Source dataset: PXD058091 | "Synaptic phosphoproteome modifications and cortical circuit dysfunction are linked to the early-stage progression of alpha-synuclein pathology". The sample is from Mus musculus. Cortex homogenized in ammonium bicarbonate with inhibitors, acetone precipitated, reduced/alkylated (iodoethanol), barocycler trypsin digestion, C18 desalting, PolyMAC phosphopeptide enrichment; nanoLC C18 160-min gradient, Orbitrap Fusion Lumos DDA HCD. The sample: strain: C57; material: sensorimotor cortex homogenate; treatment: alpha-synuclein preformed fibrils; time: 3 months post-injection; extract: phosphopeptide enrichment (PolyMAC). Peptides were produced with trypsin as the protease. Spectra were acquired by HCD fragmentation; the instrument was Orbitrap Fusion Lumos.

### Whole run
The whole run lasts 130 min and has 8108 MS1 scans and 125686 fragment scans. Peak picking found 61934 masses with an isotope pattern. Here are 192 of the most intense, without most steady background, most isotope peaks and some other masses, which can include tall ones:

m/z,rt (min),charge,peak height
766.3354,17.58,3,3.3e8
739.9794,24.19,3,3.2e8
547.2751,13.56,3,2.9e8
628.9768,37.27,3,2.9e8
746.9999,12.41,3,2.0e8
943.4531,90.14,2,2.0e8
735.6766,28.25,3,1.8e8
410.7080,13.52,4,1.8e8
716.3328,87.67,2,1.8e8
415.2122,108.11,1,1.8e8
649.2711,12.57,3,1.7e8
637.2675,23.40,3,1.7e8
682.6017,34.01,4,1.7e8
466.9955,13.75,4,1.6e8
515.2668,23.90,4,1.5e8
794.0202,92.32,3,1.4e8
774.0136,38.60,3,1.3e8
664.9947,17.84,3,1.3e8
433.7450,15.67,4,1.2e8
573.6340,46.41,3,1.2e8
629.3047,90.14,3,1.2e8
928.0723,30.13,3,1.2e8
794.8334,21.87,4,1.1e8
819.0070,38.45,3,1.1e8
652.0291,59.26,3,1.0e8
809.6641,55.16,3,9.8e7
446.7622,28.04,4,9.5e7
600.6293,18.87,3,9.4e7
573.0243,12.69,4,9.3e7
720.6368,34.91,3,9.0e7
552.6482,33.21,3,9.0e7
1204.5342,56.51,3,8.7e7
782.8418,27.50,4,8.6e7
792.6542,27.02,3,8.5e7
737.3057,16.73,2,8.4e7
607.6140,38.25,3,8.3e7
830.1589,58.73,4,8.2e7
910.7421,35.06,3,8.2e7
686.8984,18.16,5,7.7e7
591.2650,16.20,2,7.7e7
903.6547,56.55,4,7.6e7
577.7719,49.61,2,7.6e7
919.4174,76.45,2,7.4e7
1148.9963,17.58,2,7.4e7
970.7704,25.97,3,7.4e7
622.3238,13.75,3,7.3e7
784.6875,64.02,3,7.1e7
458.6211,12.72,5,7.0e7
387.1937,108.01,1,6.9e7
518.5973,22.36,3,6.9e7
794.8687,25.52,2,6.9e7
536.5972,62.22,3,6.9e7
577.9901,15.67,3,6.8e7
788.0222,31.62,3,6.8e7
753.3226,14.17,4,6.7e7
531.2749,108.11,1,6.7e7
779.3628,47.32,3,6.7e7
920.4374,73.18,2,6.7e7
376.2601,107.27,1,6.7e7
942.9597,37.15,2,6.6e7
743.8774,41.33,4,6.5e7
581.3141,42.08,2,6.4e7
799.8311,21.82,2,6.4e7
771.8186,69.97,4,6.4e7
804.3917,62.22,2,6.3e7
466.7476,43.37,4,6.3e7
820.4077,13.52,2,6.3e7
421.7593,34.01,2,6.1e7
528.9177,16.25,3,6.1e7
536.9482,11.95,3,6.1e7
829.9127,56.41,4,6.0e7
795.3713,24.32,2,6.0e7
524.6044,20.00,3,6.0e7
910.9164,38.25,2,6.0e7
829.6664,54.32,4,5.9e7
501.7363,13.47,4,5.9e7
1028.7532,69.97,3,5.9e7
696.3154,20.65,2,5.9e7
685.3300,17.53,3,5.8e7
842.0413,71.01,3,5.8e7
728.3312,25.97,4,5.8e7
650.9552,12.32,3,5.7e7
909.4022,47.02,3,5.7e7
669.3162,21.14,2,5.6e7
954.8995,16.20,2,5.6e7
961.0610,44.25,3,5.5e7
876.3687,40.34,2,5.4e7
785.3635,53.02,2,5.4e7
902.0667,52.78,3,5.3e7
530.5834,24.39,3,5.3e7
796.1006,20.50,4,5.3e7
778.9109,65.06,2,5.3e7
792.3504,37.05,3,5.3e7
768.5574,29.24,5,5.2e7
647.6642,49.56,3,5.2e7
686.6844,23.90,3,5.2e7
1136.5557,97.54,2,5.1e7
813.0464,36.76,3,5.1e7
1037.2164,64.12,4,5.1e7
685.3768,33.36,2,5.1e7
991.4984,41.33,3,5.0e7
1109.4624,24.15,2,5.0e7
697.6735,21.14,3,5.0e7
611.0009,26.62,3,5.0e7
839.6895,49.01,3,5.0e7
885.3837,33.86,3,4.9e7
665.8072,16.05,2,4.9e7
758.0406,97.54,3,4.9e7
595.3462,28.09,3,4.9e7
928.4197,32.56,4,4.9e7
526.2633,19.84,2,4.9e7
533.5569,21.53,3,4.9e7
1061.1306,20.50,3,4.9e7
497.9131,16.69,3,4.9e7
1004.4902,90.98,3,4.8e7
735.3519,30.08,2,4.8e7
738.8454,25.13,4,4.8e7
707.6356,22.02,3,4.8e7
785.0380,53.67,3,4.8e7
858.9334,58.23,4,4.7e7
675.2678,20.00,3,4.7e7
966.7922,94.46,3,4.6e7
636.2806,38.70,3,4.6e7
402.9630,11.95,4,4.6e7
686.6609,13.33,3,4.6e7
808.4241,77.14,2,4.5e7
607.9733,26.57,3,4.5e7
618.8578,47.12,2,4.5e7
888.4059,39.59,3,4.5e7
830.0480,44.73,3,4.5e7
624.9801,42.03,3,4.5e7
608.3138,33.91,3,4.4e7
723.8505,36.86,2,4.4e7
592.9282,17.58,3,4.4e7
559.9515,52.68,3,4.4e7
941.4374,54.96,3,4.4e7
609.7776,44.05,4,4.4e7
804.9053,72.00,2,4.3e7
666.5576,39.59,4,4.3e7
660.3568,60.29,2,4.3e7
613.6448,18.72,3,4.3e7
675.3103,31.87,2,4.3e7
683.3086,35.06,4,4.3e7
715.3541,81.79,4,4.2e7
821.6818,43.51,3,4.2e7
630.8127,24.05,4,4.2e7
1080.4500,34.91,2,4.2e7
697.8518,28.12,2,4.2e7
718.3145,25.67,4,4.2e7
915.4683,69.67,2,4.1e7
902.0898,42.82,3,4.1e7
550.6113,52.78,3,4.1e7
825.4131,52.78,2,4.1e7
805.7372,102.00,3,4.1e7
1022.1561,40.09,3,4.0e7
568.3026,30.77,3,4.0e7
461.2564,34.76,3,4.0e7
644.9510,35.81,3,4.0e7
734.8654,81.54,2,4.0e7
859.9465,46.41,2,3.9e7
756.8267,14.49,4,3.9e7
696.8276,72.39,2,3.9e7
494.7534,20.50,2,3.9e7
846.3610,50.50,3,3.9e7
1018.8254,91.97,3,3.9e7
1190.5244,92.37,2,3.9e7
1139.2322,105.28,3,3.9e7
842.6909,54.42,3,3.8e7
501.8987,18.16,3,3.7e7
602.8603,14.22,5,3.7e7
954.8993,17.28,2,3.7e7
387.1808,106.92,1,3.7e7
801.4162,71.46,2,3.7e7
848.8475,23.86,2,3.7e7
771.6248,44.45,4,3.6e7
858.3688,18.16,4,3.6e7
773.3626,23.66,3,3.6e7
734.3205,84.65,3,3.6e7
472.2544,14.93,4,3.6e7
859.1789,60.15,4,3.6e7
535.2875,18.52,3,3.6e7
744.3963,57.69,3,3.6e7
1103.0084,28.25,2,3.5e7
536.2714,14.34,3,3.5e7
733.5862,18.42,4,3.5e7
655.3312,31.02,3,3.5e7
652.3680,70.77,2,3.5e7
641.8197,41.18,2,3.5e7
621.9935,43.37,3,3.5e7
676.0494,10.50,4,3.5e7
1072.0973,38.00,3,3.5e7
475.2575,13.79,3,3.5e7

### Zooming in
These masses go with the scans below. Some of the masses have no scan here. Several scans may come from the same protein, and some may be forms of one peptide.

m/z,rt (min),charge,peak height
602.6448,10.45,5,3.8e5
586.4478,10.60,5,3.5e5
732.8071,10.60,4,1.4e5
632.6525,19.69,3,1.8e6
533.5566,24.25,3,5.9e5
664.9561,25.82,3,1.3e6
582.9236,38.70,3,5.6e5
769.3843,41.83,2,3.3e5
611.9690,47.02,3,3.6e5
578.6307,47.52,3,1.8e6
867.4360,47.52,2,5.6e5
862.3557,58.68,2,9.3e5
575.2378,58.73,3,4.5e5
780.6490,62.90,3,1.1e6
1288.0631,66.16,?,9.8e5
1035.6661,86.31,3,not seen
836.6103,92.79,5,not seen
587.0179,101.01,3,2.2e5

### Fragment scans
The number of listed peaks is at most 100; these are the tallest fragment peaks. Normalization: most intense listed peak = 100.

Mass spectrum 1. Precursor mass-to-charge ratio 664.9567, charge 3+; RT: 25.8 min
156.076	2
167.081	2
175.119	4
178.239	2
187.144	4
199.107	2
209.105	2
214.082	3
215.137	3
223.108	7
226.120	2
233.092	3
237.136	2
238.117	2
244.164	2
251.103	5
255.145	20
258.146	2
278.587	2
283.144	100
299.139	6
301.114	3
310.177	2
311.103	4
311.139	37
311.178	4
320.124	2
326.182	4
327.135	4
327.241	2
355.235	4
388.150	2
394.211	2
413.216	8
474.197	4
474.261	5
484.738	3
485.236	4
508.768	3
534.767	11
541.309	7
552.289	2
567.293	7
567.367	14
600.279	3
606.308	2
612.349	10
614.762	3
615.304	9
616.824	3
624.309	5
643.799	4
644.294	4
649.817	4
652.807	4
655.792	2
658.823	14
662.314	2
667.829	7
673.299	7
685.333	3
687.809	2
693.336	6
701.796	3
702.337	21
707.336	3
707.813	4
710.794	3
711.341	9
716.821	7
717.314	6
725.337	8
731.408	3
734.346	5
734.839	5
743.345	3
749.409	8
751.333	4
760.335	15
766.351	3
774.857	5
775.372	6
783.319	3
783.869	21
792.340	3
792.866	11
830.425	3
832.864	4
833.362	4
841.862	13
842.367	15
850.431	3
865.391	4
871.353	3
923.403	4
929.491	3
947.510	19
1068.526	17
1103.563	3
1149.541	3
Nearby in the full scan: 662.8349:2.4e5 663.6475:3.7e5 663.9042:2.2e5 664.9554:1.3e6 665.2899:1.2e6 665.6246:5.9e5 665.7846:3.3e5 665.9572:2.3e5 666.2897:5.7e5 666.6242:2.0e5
Best candidate: FYYSSGSSS(+79.97)PTHAKSAHV - fairly high, 95%
Protein: Claudin-11 (Cldn11, Q60771)
What each peak is:
* 199.107 = internal-PT
* 209.105 = internal-HA
* 223.108 = internal-YS-28
* 233.092 = internal-YS-18
* 237.136 = y2-18
* 251.103 = internal-YS
* 255.145 = y2
* 283.144 = a2
* 299.139 = internal-YY-28
* 311.139 = b2
* 326.182 = y3
* 327.135 = internal-YY
* 413.216 = y4
* 474.197 = b3
* 474.261 = y9^2
* 508.768 = y10-98^2
* 541.309 = y5
* 552.289 = y11-98^2
* 612.349 = y6
* 624.309 = y13-98^2
* 667.829 = y14-98^2
* 673.299 = y13^2
* 707.813 = y14-18^2
* 711.341 = y15-98^2
* 716.821 = y14^2
* 731.408 = y7-18
* 749.409 = y7
* 751.333 = y15-18^2
* 760.335 = y15^2
* 792.866 = y16-98^2
* 832.864 = y16-18^2
* 833.362 = y16-17^2
* 841.862 = y16^2
* 842.367 = y16^2+i
* 923.403 = y17^2
* 929.491 = y9-18
* 947.510 = y9
* 1103.563 = y11-98

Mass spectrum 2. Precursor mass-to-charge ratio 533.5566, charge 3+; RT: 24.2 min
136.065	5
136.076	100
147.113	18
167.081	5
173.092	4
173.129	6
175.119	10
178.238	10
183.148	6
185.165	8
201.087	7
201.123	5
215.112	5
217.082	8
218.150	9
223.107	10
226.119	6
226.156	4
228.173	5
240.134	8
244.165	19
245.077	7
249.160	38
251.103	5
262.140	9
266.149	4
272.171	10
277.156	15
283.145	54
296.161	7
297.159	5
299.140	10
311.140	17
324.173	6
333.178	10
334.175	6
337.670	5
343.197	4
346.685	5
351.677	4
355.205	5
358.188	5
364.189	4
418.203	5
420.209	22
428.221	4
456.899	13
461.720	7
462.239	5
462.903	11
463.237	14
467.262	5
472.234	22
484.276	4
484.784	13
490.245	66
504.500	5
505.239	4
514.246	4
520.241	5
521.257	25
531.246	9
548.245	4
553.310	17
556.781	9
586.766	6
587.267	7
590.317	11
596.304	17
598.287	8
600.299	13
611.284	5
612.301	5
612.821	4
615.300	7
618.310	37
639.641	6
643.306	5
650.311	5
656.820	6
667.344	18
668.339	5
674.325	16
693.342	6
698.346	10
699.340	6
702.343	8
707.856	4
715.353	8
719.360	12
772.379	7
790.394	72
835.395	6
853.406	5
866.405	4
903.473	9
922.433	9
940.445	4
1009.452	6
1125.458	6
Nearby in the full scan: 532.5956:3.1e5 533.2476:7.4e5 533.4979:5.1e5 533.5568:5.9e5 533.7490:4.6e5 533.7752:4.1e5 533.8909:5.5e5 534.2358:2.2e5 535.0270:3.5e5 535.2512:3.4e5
Best candidate: FYYSSGS(+79.97)SSPTHAK - low, 40%; or FYYSSGSSS(+79.97)PTHAK - very low, 25%; or FYYSS(+79.97)GSSSPTHAK - very low, 20%; or FYYSSGSS(+79.97)SPTHAK - very low, 10%
Protein: Claudin-11 (Cldn11, Q60771)
What each peak is, assuming the first:
* 136.076 = immonium Y
* 147.113 = y1
* 201.123 = y2-17
* 218.150 = y2
* 277.156 = y5^2
* 283.145 = a2
* 311.140 = b2
* 355.205 = y3
* 364.189 = y7^2
* 514.246 = y11-98^2
* 553.310 = y5
* 853.406 = y9-98
* 940.445 = y10-98
* 1125.458 = y11

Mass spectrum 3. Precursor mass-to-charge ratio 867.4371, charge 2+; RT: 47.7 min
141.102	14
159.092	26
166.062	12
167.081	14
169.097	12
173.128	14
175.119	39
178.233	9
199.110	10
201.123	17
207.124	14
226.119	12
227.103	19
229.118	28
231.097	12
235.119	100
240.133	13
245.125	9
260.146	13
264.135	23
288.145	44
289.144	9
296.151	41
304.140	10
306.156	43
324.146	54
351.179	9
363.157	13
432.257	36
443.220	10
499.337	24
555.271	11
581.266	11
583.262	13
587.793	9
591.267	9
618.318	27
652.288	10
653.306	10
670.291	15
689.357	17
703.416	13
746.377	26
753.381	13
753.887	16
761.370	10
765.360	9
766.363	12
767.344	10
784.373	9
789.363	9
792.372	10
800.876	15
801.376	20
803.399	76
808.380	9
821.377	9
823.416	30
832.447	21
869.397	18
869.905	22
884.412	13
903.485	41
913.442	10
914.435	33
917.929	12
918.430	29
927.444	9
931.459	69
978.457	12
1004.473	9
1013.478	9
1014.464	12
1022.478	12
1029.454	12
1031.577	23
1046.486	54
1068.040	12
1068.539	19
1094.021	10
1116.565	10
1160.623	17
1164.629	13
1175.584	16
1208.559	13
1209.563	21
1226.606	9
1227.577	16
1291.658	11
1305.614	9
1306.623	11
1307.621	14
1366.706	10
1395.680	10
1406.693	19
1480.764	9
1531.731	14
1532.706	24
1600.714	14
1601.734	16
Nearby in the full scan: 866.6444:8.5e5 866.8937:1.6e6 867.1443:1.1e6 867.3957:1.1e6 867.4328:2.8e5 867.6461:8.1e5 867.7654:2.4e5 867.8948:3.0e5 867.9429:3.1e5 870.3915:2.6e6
Best candidate: VEVDMEKAESLQVTR - fairly high, 90%
Protein: Vesicle-fusing ATPase (Nsf, P46460)
What each peak is:
* 175.119 = y1
* 201.123 = a2
* 229.118 = b2
* 443.220 = b4
* 703.416 = y6
* 753.381 = y13^2
* 753.887 = y13^2+i
* 832.447 = y7
* 884.412 = b8-18
* 903.485 = y8
* 1031.577 = y9
* 1160.623 = y10
* 1291.658 = y11
* 1406.693 = y12

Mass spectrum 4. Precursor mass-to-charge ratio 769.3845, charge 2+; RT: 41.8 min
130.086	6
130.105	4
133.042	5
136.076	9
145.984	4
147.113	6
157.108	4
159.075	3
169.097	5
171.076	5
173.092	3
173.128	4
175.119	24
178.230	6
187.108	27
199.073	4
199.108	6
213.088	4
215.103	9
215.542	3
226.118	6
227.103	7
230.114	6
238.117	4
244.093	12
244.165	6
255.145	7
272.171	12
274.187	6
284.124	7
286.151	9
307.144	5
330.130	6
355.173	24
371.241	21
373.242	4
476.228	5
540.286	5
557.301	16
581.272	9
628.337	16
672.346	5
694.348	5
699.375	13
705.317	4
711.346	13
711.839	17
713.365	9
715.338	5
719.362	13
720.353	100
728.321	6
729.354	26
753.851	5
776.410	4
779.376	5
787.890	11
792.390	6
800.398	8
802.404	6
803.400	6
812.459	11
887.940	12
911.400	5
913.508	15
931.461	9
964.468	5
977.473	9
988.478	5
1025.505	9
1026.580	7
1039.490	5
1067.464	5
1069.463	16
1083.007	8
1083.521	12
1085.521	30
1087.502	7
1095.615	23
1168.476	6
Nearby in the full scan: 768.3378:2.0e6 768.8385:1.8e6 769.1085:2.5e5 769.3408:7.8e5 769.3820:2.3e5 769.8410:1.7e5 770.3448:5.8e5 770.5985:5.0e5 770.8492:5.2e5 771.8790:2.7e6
Best candidate: SEKS(+79.97)LTLAAPGEVR - medium, 75%; or S(+79.97)EKSLTLAAPGEVR - very low, 20%
Protein: Potassium voltage-gated channel subfamily A member 6 (Kcna6, Q61923)
What each peak is, assuming the first:
* 157.108 = y1-18
* 175.119 = y1
* 199.073 = b2-18
* 274.187 = y2
* 557.301 = y5
* 628.337 = y6
* 699.375 = y7
* 812.459 = y8
* 913.508 = y9
* 1026.580 = y10
* 1095.615 = y11-98

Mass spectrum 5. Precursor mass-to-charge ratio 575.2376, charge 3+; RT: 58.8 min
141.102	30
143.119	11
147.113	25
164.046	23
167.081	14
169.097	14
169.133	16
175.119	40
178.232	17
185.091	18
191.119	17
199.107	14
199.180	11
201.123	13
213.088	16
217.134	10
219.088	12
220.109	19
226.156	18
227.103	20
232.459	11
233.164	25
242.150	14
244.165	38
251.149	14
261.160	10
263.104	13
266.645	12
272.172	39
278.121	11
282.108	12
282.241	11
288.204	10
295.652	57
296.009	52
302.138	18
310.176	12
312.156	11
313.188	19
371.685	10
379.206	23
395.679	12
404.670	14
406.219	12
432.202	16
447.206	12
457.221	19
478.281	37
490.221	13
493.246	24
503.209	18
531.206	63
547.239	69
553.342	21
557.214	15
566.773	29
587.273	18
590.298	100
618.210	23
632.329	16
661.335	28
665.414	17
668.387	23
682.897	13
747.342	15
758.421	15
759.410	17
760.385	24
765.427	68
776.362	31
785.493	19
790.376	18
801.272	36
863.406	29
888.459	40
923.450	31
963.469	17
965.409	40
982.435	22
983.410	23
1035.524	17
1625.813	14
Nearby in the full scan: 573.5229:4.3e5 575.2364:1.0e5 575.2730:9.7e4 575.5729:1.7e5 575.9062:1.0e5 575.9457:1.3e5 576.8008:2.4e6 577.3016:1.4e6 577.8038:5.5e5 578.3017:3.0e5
Best candidate: LHQVY(+79.97)FDAPS(+79.97)C(+57.02)VK - fairly high, 90%
Protein: Synaptophysin (Syp, Q62277)
What each peak is:
* 147.113 = y1
* 251.149 = b2
* 379.206 = b3
* 406.219 = y3
* 478.281 = b4
* 965.409 = b7-18
* 983.410 = b7

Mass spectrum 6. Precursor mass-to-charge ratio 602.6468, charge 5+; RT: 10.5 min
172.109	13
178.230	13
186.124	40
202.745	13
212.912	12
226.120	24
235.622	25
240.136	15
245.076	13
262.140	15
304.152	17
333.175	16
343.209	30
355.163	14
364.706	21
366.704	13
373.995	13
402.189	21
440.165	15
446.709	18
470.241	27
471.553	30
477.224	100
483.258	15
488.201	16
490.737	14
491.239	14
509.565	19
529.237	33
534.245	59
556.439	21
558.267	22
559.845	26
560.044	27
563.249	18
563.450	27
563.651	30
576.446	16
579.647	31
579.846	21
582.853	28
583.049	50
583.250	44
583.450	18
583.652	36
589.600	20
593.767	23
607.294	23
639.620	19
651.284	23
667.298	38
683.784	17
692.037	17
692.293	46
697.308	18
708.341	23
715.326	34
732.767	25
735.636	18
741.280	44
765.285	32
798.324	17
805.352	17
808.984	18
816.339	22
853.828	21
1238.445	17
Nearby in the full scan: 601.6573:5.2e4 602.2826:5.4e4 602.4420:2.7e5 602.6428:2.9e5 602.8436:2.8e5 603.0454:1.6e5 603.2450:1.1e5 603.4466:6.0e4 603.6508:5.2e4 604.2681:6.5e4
Best candidate: KGS(+79.97)LDS(+79.97)DNDDEKDPQHSSNATHHADK selected as M+1 - fairly high, 85%; or other - very low, 15%
Protein: Anion exchange protein (Slc4a4, E9Q8N8)
What each peak is:
* 186.124 = b2
* 235.622 = y4^2
* 262.140 = y2
* 304.152 = y5^2
* 333.175 = y3
* 402.189 = y11^3
* 440.165 = b8-98^2
* 470.241 = y4
* 477.224 = y13^3
* 483.258 = b5-98
* 488.201 = internal-DDEK
* 490.737 = y9^2
* 491.239 = y9^2+i
* 534.245 = y10^2
* 558.267 = y15^3
* 582.853 = prec-98^5
* 583.049 = prec-98^5+i
* 583.250 = prec-98^5+2i
* 583.450 = prec-98^5+3i
* 593.767 = y11-18^2
* 607.294 = y5
* 639.620 = y17^3
* 651.284 = internal-PQHSSN
* 708.341 = y6
* 715.326 = y13^2
* 741.280 = b13-98^2
* 765.285 = b7-98
* 853.828 = b15-98^2

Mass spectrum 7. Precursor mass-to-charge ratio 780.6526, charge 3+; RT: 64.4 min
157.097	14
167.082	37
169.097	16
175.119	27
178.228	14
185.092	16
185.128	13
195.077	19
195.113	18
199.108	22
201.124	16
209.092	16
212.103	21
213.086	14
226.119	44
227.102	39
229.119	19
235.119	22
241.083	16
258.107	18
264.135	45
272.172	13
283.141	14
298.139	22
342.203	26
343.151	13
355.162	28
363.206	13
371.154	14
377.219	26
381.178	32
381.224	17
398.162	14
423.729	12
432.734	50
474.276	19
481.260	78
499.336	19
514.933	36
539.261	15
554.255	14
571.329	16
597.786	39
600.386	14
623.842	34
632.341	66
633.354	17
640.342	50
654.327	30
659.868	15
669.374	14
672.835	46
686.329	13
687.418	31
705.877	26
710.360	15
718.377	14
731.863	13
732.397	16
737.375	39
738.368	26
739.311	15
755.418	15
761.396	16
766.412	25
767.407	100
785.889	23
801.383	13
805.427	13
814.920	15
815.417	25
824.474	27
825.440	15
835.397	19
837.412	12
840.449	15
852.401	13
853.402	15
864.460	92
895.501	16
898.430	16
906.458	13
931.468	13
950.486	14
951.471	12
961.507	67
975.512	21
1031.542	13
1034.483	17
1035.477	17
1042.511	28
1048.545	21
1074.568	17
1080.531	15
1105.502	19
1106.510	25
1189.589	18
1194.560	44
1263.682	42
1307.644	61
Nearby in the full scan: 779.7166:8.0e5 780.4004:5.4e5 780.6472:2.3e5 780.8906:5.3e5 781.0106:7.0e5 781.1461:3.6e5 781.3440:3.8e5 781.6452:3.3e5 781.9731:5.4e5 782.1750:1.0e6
Best candidate: unidentified

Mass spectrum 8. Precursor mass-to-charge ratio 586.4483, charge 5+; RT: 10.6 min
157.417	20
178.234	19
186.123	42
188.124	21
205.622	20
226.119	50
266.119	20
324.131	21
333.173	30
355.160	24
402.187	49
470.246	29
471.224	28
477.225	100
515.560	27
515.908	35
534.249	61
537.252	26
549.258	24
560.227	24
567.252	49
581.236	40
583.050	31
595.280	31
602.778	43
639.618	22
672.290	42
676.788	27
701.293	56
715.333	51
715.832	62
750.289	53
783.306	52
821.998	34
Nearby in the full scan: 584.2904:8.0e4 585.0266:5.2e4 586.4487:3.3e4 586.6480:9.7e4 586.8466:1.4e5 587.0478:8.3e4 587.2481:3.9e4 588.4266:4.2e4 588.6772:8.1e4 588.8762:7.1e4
Best candidate: KGS(+79.97)LDSDNDDEKDPQHSSNATHHADK - low, 55%; or KGSLDS(+79.97)DNDDEKDPQHSSNATHHADK - very low, 35%
Protein: Anion exchange protein (Slc4a4, E9Q8N8)
What each peak is, assuming the first:
* 157.417 = y4^3
* 186.123 = b2
* 226.119 = internal-PQ
* 324.131 = internal-HAD
* 333.173 = y3
* 402.187 = y11^3
* 477.225 = y13^3
* 515.560 = y14^3
* 534.249 = y10^2
* 581.236 = b5
* 583.050 = prec-17^5
* 602.778 = y11^2
* 639.618 = y17^3
* 701.293 = b13-98^2
* 715.333 = y13^2
* 715.832 = y13^2+i
* 750.289 = b13^2
* 783.306 = b7

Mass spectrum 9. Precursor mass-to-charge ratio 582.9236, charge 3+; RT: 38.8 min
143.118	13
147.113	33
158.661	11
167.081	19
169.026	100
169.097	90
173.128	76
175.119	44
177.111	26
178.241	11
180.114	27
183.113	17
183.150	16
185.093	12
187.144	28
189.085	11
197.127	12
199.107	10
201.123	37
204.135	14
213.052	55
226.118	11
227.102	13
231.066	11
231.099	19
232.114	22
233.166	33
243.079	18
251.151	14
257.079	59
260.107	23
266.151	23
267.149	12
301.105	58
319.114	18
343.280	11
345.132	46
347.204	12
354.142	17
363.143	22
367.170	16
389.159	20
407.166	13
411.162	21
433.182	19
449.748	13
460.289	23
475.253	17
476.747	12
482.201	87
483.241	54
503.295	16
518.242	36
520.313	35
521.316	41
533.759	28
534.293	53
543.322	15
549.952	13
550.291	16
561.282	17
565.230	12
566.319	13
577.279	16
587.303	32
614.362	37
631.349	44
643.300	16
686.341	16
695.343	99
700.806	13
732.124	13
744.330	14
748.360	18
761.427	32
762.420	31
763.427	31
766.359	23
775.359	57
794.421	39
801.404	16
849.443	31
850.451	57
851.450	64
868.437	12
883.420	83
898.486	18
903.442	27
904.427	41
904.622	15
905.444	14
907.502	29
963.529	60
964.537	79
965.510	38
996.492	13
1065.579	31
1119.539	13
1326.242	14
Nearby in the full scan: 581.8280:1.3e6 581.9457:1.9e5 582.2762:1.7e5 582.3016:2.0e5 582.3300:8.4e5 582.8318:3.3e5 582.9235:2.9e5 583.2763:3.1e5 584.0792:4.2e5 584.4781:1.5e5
Best candidate: VC(+57.02)SESSTHFAT(+79.97)LTAR - high, 99%
Protein: Krev interaction trapped protein 1 (Krit1, Q6S5J6)
What each peak is:
* 175.119 = y1
* 232.114 = a2
* 260.107 = b2
* 347.204 = y3
* 449.748 = y8-98^2
* 460.289 = y4
* 543.322 = y5-98
* 587.303 = y11-98^2
* 614.362 = y6-98
* 695.343 = y13-98^2
* 744.330 = y13^2
* 761.427 = y7-98
* 775.359 = y14-98^2
* 898.486 = y8-98
Probable co-eluting peptide: EELYQNLTR [z=2] - y4 503.295, y5 631.349, y6 794.421, y7 907.502

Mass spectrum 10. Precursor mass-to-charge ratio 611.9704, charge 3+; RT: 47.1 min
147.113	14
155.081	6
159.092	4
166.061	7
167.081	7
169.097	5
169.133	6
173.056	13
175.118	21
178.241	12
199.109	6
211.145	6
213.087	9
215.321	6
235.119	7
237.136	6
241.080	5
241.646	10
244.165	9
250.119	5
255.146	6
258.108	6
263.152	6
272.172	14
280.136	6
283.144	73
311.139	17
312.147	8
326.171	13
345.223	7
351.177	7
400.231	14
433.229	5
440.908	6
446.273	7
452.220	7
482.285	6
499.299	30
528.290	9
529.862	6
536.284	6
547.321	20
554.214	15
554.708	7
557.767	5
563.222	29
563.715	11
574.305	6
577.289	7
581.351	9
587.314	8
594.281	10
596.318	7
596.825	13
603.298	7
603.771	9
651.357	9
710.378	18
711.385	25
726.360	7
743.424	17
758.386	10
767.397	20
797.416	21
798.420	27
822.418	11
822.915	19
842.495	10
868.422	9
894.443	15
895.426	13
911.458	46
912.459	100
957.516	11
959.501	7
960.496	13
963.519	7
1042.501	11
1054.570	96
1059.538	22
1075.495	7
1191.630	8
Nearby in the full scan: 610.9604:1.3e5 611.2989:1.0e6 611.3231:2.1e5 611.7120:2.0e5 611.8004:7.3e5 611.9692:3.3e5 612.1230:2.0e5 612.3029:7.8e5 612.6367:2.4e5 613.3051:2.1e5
Best candidate: GDQENVHPDVMLVQPR - high, 99%
Protein: Importin subunit beta-1 (Kpnb1, P70168)
What each peak is:
* 173.056 = b2
* 175.118 = y1
* 255.146 = y2-17
* 272.172 = y2
* 351.177 = internal-NVH
* 400.231 = y3
* 499.299 = y4
* 587.314 = y10-18^2
* 596.318 = y10^2
* 743.424 = y6
* 758.386 = y13-18^2
* 767.397 = y13^2
* 822.418 = y14-18^2
* 822.915 = y14-17^2
* 842.495 = y7
* 957.516 = y8
* 1054.570 = y9
* 1191.630 = y10
Probable co-eluting peptide: YFNSYTLTGR [z=2] - b2 311.139, y4 446.273, y5 547.321, y7 797.416, y8 911.458

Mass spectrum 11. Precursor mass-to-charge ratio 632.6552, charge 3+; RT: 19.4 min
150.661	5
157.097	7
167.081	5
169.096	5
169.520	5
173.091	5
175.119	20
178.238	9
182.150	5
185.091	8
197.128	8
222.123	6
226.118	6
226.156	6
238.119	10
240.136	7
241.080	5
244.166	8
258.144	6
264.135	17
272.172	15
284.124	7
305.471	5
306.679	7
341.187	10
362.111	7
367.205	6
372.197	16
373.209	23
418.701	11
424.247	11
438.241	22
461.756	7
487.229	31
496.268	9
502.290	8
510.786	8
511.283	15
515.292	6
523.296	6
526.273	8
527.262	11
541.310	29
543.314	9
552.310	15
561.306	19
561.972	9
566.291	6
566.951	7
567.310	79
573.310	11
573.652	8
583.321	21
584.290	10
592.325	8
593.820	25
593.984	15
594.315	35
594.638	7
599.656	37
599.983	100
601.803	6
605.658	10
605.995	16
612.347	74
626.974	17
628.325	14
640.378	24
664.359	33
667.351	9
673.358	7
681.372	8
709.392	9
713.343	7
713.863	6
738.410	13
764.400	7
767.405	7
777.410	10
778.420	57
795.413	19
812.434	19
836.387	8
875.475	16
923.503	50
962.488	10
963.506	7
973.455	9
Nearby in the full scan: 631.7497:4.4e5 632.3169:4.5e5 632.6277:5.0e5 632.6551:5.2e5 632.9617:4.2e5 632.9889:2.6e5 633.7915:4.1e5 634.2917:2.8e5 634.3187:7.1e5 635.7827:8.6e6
Best candidate: RTNPPTQKPPS(+79.97)PPVSGR - high, 99%
Protein: Abl interactor 1 (Abi1, Q8CBW3)
What each peak is:
* 175.119 = y1
* 306.679 = y6^2
* 341.187 = y7-98^2
* 362.111 = internal-PPS(+79.97)
* 372.197 = b3
* 438.241 = y9-98^2
* 487.229 = y9^2
* 502.290 = y10-98^2
* 510.786 = b9^2
* 515.292 = y5
* 593.820 = b11-98^2
* 612.347 = y6
* 626.974 = prec-17^3
* 667.351 = b6
* 681.372 = y7-98
* 777.410 = b7-18
* 778.420 = y8-98
* 795.413 = b7
* 812.434 = b16-98^2
* 875.475 = y9-98
* 923.503 = b8
* 973.455 = y9

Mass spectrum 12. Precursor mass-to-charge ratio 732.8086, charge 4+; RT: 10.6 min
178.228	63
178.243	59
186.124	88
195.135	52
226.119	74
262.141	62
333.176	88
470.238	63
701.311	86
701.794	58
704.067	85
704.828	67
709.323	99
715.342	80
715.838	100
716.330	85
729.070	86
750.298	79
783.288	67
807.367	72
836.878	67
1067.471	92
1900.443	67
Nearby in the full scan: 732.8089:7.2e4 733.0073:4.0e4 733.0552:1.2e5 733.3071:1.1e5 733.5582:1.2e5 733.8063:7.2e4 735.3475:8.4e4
Best candidate: KGS(+79.97)LDSDNDDEKDPQHSSNATHHADK - low, 50%; or KGSLDS(+79.97)DNDDEKDPQHSSNATHHADK - very low, 35%
Protein: Anion exchange protein (Slc4a4, E9Q8N8)
What each peak is, assuming the first:
* 186.124 = b2
* 262.141 = y2
* 333.176 = y3
* 470.238 = y4
* 715.342 = y13^2
* 715.838 = y13^2+i
* 783.288 = b7
* 836.878 = y15^2
* 1067.471 = y10

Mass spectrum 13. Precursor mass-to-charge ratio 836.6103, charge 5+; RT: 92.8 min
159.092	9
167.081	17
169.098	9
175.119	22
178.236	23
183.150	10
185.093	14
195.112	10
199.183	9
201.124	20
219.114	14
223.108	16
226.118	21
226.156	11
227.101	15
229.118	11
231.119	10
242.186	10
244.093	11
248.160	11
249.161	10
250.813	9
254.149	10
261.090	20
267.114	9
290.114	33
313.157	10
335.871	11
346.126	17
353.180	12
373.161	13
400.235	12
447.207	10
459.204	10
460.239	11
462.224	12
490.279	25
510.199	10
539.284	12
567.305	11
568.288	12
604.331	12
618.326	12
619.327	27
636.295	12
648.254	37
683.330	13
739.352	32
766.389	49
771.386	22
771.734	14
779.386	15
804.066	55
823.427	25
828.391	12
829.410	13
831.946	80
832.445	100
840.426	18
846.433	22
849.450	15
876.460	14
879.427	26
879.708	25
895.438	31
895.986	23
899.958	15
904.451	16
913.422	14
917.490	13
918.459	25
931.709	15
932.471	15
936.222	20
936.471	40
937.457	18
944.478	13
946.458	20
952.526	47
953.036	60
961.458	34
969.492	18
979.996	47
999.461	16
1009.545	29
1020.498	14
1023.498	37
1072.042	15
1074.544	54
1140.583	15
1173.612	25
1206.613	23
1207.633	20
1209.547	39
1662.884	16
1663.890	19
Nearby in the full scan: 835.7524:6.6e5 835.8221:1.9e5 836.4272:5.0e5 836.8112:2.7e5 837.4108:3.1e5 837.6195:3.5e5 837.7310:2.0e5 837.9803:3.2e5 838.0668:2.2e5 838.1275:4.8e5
Best candidate: GS(+79.97)YMEVEDNRSQVETEDLILKPGVVHVIDIDRGEEK - low, 40%; or GSYMEVEDNRS(+79.97)QVETEDLILKPGVVHVIDIDRGEEK - very low, 30%; or GSYMEVEDNRSQVET(+79.97)EDLILKPGVVHVIDIDRGEEK - very low, 15%; or other - very low, 15%
Protein: Aquaporin-4 (Aqp4, A0A5F8MQ17)
What each peak is, assuming the first:
* 290.114 = b3-98
* 462.224 = y4
* 618.326 = y5
* 823.427 = y15-17^2
* 829.410 = y7-17
* 831.946 = y15^2
* 832.445 = y15^2+i
* 846.433 = y7
* 895.986 = y16^2
* 952.526 = y17^2
* 953.036 = y17^2+i
* 961.458 = y8
* 1074.544 = y9
* 1173.612 = y10
* 1662.884 = y15
* 1663.890 = y15+i

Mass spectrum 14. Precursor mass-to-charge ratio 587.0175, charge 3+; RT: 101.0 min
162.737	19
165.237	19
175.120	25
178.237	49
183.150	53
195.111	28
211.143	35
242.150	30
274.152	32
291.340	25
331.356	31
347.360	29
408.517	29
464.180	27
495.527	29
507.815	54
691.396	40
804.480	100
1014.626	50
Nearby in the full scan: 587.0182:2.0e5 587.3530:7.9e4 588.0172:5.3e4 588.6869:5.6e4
Best candidate: GALQYLVPILTQTLTK - fairly high, 90%
Protein: Importin subunit beta-1 (Kpnb1, P70168)
What each peak is:
* 242.150 = b3
* 507.815 = y9^2
* 691.396 = y6
* 804.480 = y7
* 1014.626 = y9

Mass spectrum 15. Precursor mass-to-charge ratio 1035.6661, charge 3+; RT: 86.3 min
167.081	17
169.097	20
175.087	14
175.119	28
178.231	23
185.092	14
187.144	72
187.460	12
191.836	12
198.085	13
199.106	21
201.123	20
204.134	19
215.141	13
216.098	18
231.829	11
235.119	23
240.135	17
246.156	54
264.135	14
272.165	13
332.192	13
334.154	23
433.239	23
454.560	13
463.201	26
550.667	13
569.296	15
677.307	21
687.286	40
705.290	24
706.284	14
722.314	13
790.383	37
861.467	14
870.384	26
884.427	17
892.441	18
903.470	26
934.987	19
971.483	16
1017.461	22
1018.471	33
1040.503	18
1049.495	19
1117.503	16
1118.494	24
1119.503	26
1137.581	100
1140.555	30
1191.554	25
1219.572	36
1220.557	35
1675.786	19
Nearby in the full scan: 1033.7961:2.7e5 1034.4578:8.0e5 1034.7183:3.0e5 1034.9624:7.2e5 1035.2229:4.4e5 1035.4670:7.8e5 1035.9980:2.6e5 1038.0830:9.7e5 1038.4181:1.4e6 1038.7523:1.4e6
Best candidate: no reliable match

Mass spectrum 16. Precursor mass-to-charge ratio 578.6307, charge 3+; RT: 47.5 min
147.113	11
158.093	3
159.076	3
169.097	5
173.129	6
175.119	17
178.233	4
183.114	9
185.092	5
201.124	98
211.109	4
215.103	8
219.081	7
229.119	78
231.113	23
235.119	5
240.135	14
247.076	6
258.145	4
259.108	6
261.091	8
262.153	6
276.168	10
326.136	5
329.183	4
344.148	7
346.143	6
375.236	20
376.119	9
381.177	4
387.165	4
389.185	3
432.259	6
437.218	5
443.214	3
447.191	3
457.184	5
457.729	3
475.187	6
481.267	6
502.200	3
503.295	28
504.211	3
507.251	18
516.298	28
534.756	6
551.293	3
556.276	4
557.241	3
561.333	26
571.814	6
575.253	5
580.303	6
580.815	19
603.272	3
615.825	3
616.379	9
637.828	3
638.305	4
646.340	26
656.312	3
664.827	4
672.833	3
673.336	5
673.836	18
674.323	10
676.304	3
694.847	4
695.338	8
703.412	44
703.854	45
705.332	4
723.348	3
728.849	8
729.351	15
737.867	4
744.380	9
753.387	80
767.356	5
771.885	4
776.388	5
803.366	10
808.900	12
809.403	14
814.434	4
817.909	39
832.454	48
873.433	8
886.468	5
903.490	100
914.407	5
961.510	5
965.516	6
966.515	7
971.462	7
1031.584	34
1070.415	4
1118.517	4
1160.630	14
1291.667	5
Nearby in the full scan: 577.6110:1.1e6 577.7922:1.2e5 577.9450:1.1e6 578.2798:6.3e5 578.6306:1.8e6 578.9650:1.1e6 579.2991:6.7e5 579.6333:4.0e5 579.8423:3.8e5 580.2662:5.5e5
Same neutral mass as scan 3, at another charge and at about the same time. Shared peaks include that scan's y1, y6, y7, y8, y9, y10, y11 and y13^2.
Best candidate: VEVDMEKAESLQVTR - high, 99%
Protein: Vesicle-fusing ATPase (Nsf, P46460)
What each peak is:
* 158.093 = y1-17
* 175.119 = y1
* 201.124 = a2
* 211.109 = b2-18
* 215.103 = internal-VD
* 219.081 = internal-DM-28
* 229.119 = b2
* 240.135 = internal-EK-18
* 247.076 = internal-DM
* 258.145 = internal-EK
* 261.091 = internal-ME
* 276.168 = y2
* 326.136 = internal-EVD-18
* 329.183 = internal-EKA
* 344.148 = internal-EVD
* 346.143 = internal-VDM
* 375.236 = y3
* 376.119 = internal-DME
* 389.185 = internal-MEK
* 443.214 = b4
* 475.187 = internal-EVDM
* 503.295 = y4
* 504.211 = internal-DMEK
* 516.298 = y9^2
* 571.814 = y10-18^2
* 580.815 = y10^2
* 616.379 = y5
* 637.828 = y11-17^2
* 646.340 = y11^2
* 694.847 = y12-18^2
* 695.338 = y12-17^2
* 703.412 = y6
* 703.854 = y12^2
* 744.380 = y13-18^2
* 753.387 = y13^2
* 808.900 = y14-18^2
* 809.403 = y14-18^2+i
* 817.909 = y14^2
* 832.454 = y7
* 886.468 = y8-17
* 903.490 = y8
* 1031.584 = y9
* 1160.630 = y10
* 1291.667 = y11

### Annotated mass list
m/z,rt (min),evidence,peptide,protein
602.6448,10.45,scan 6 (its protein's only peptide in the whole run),KGS(+79.97)LDS(+79.97)DNDDEKDPQHSSNATHHADK selected as M+1,Slc4a4 (rests on one peptide)
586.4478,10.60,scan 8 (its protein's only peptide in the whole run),KGS(+79.97)LDSDNDDEKDPQHSSNATHHADK (site uncertain),Slc4a4 (rests on one peptide)
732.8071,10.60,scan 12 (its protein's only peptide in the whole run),KGS(+79.97)LDSDNDDEKDPQHSSNATHHADK (site uncertain),Slc4a4 (rests on one peptide)
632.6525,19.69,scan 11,RTNPPTQKPPS(+79.97)PPVSGR,Abi1
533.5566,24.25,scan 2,FYYSSGS(+79.97)SSPTHAK (site uncertain),Cldn11
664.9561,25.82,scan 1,FYYSSGSSS(+79.97)PTHAKSAHV,Cldn11
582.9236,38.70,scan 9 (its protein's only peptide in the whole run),VC(+57.02)SESSTHFAT(+79.97)LTAR,Krit1 (rests on one peptide)
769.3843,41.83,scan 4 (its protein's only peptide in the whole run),SEKS(+79.97)LTLAAPGEVR (site uncertain),Kcna6 (rests on one peptide)
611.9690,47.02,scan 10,GDQENVHPDVMLVQPR,Kpnb1
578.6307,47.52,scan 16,VEVDMEKAESLQVTR,Nsf
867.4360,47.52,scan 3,VEVDMEKAESLQVTR,Nsf
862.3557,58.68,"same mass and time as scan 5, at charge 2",LHQVY(+79.97)FDAPS(+79.97)C(+57.02)VK,Syp
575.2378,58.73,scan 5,LHQVY(+79.97)FDAPS(+79.97)C(+57.02)VK,Syp
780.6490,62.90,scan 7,unknown,-
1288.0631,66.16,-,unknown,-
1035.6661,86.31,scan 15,unknown,-
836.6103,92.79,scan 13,GS(+79.97)YMEVEDNRSQVETEDLILKPGVVHVIDIDRGEEK (site uncertain),Aqp4
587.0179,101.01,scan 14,GALQYLVPILTQTLTK,Kpnb1

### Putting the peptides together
- Scans 1 and 2: 2 peptides of Claudin-11 (Cldn11, Q60771). These scans cover residues 190-207 of its 207 residues.
- Scans 10 and 14: 2 peptides of Importin subunit beta-1 (Kpnb1, P70168). These scans cover residues 317-332 and 778-793 of its 876 residues.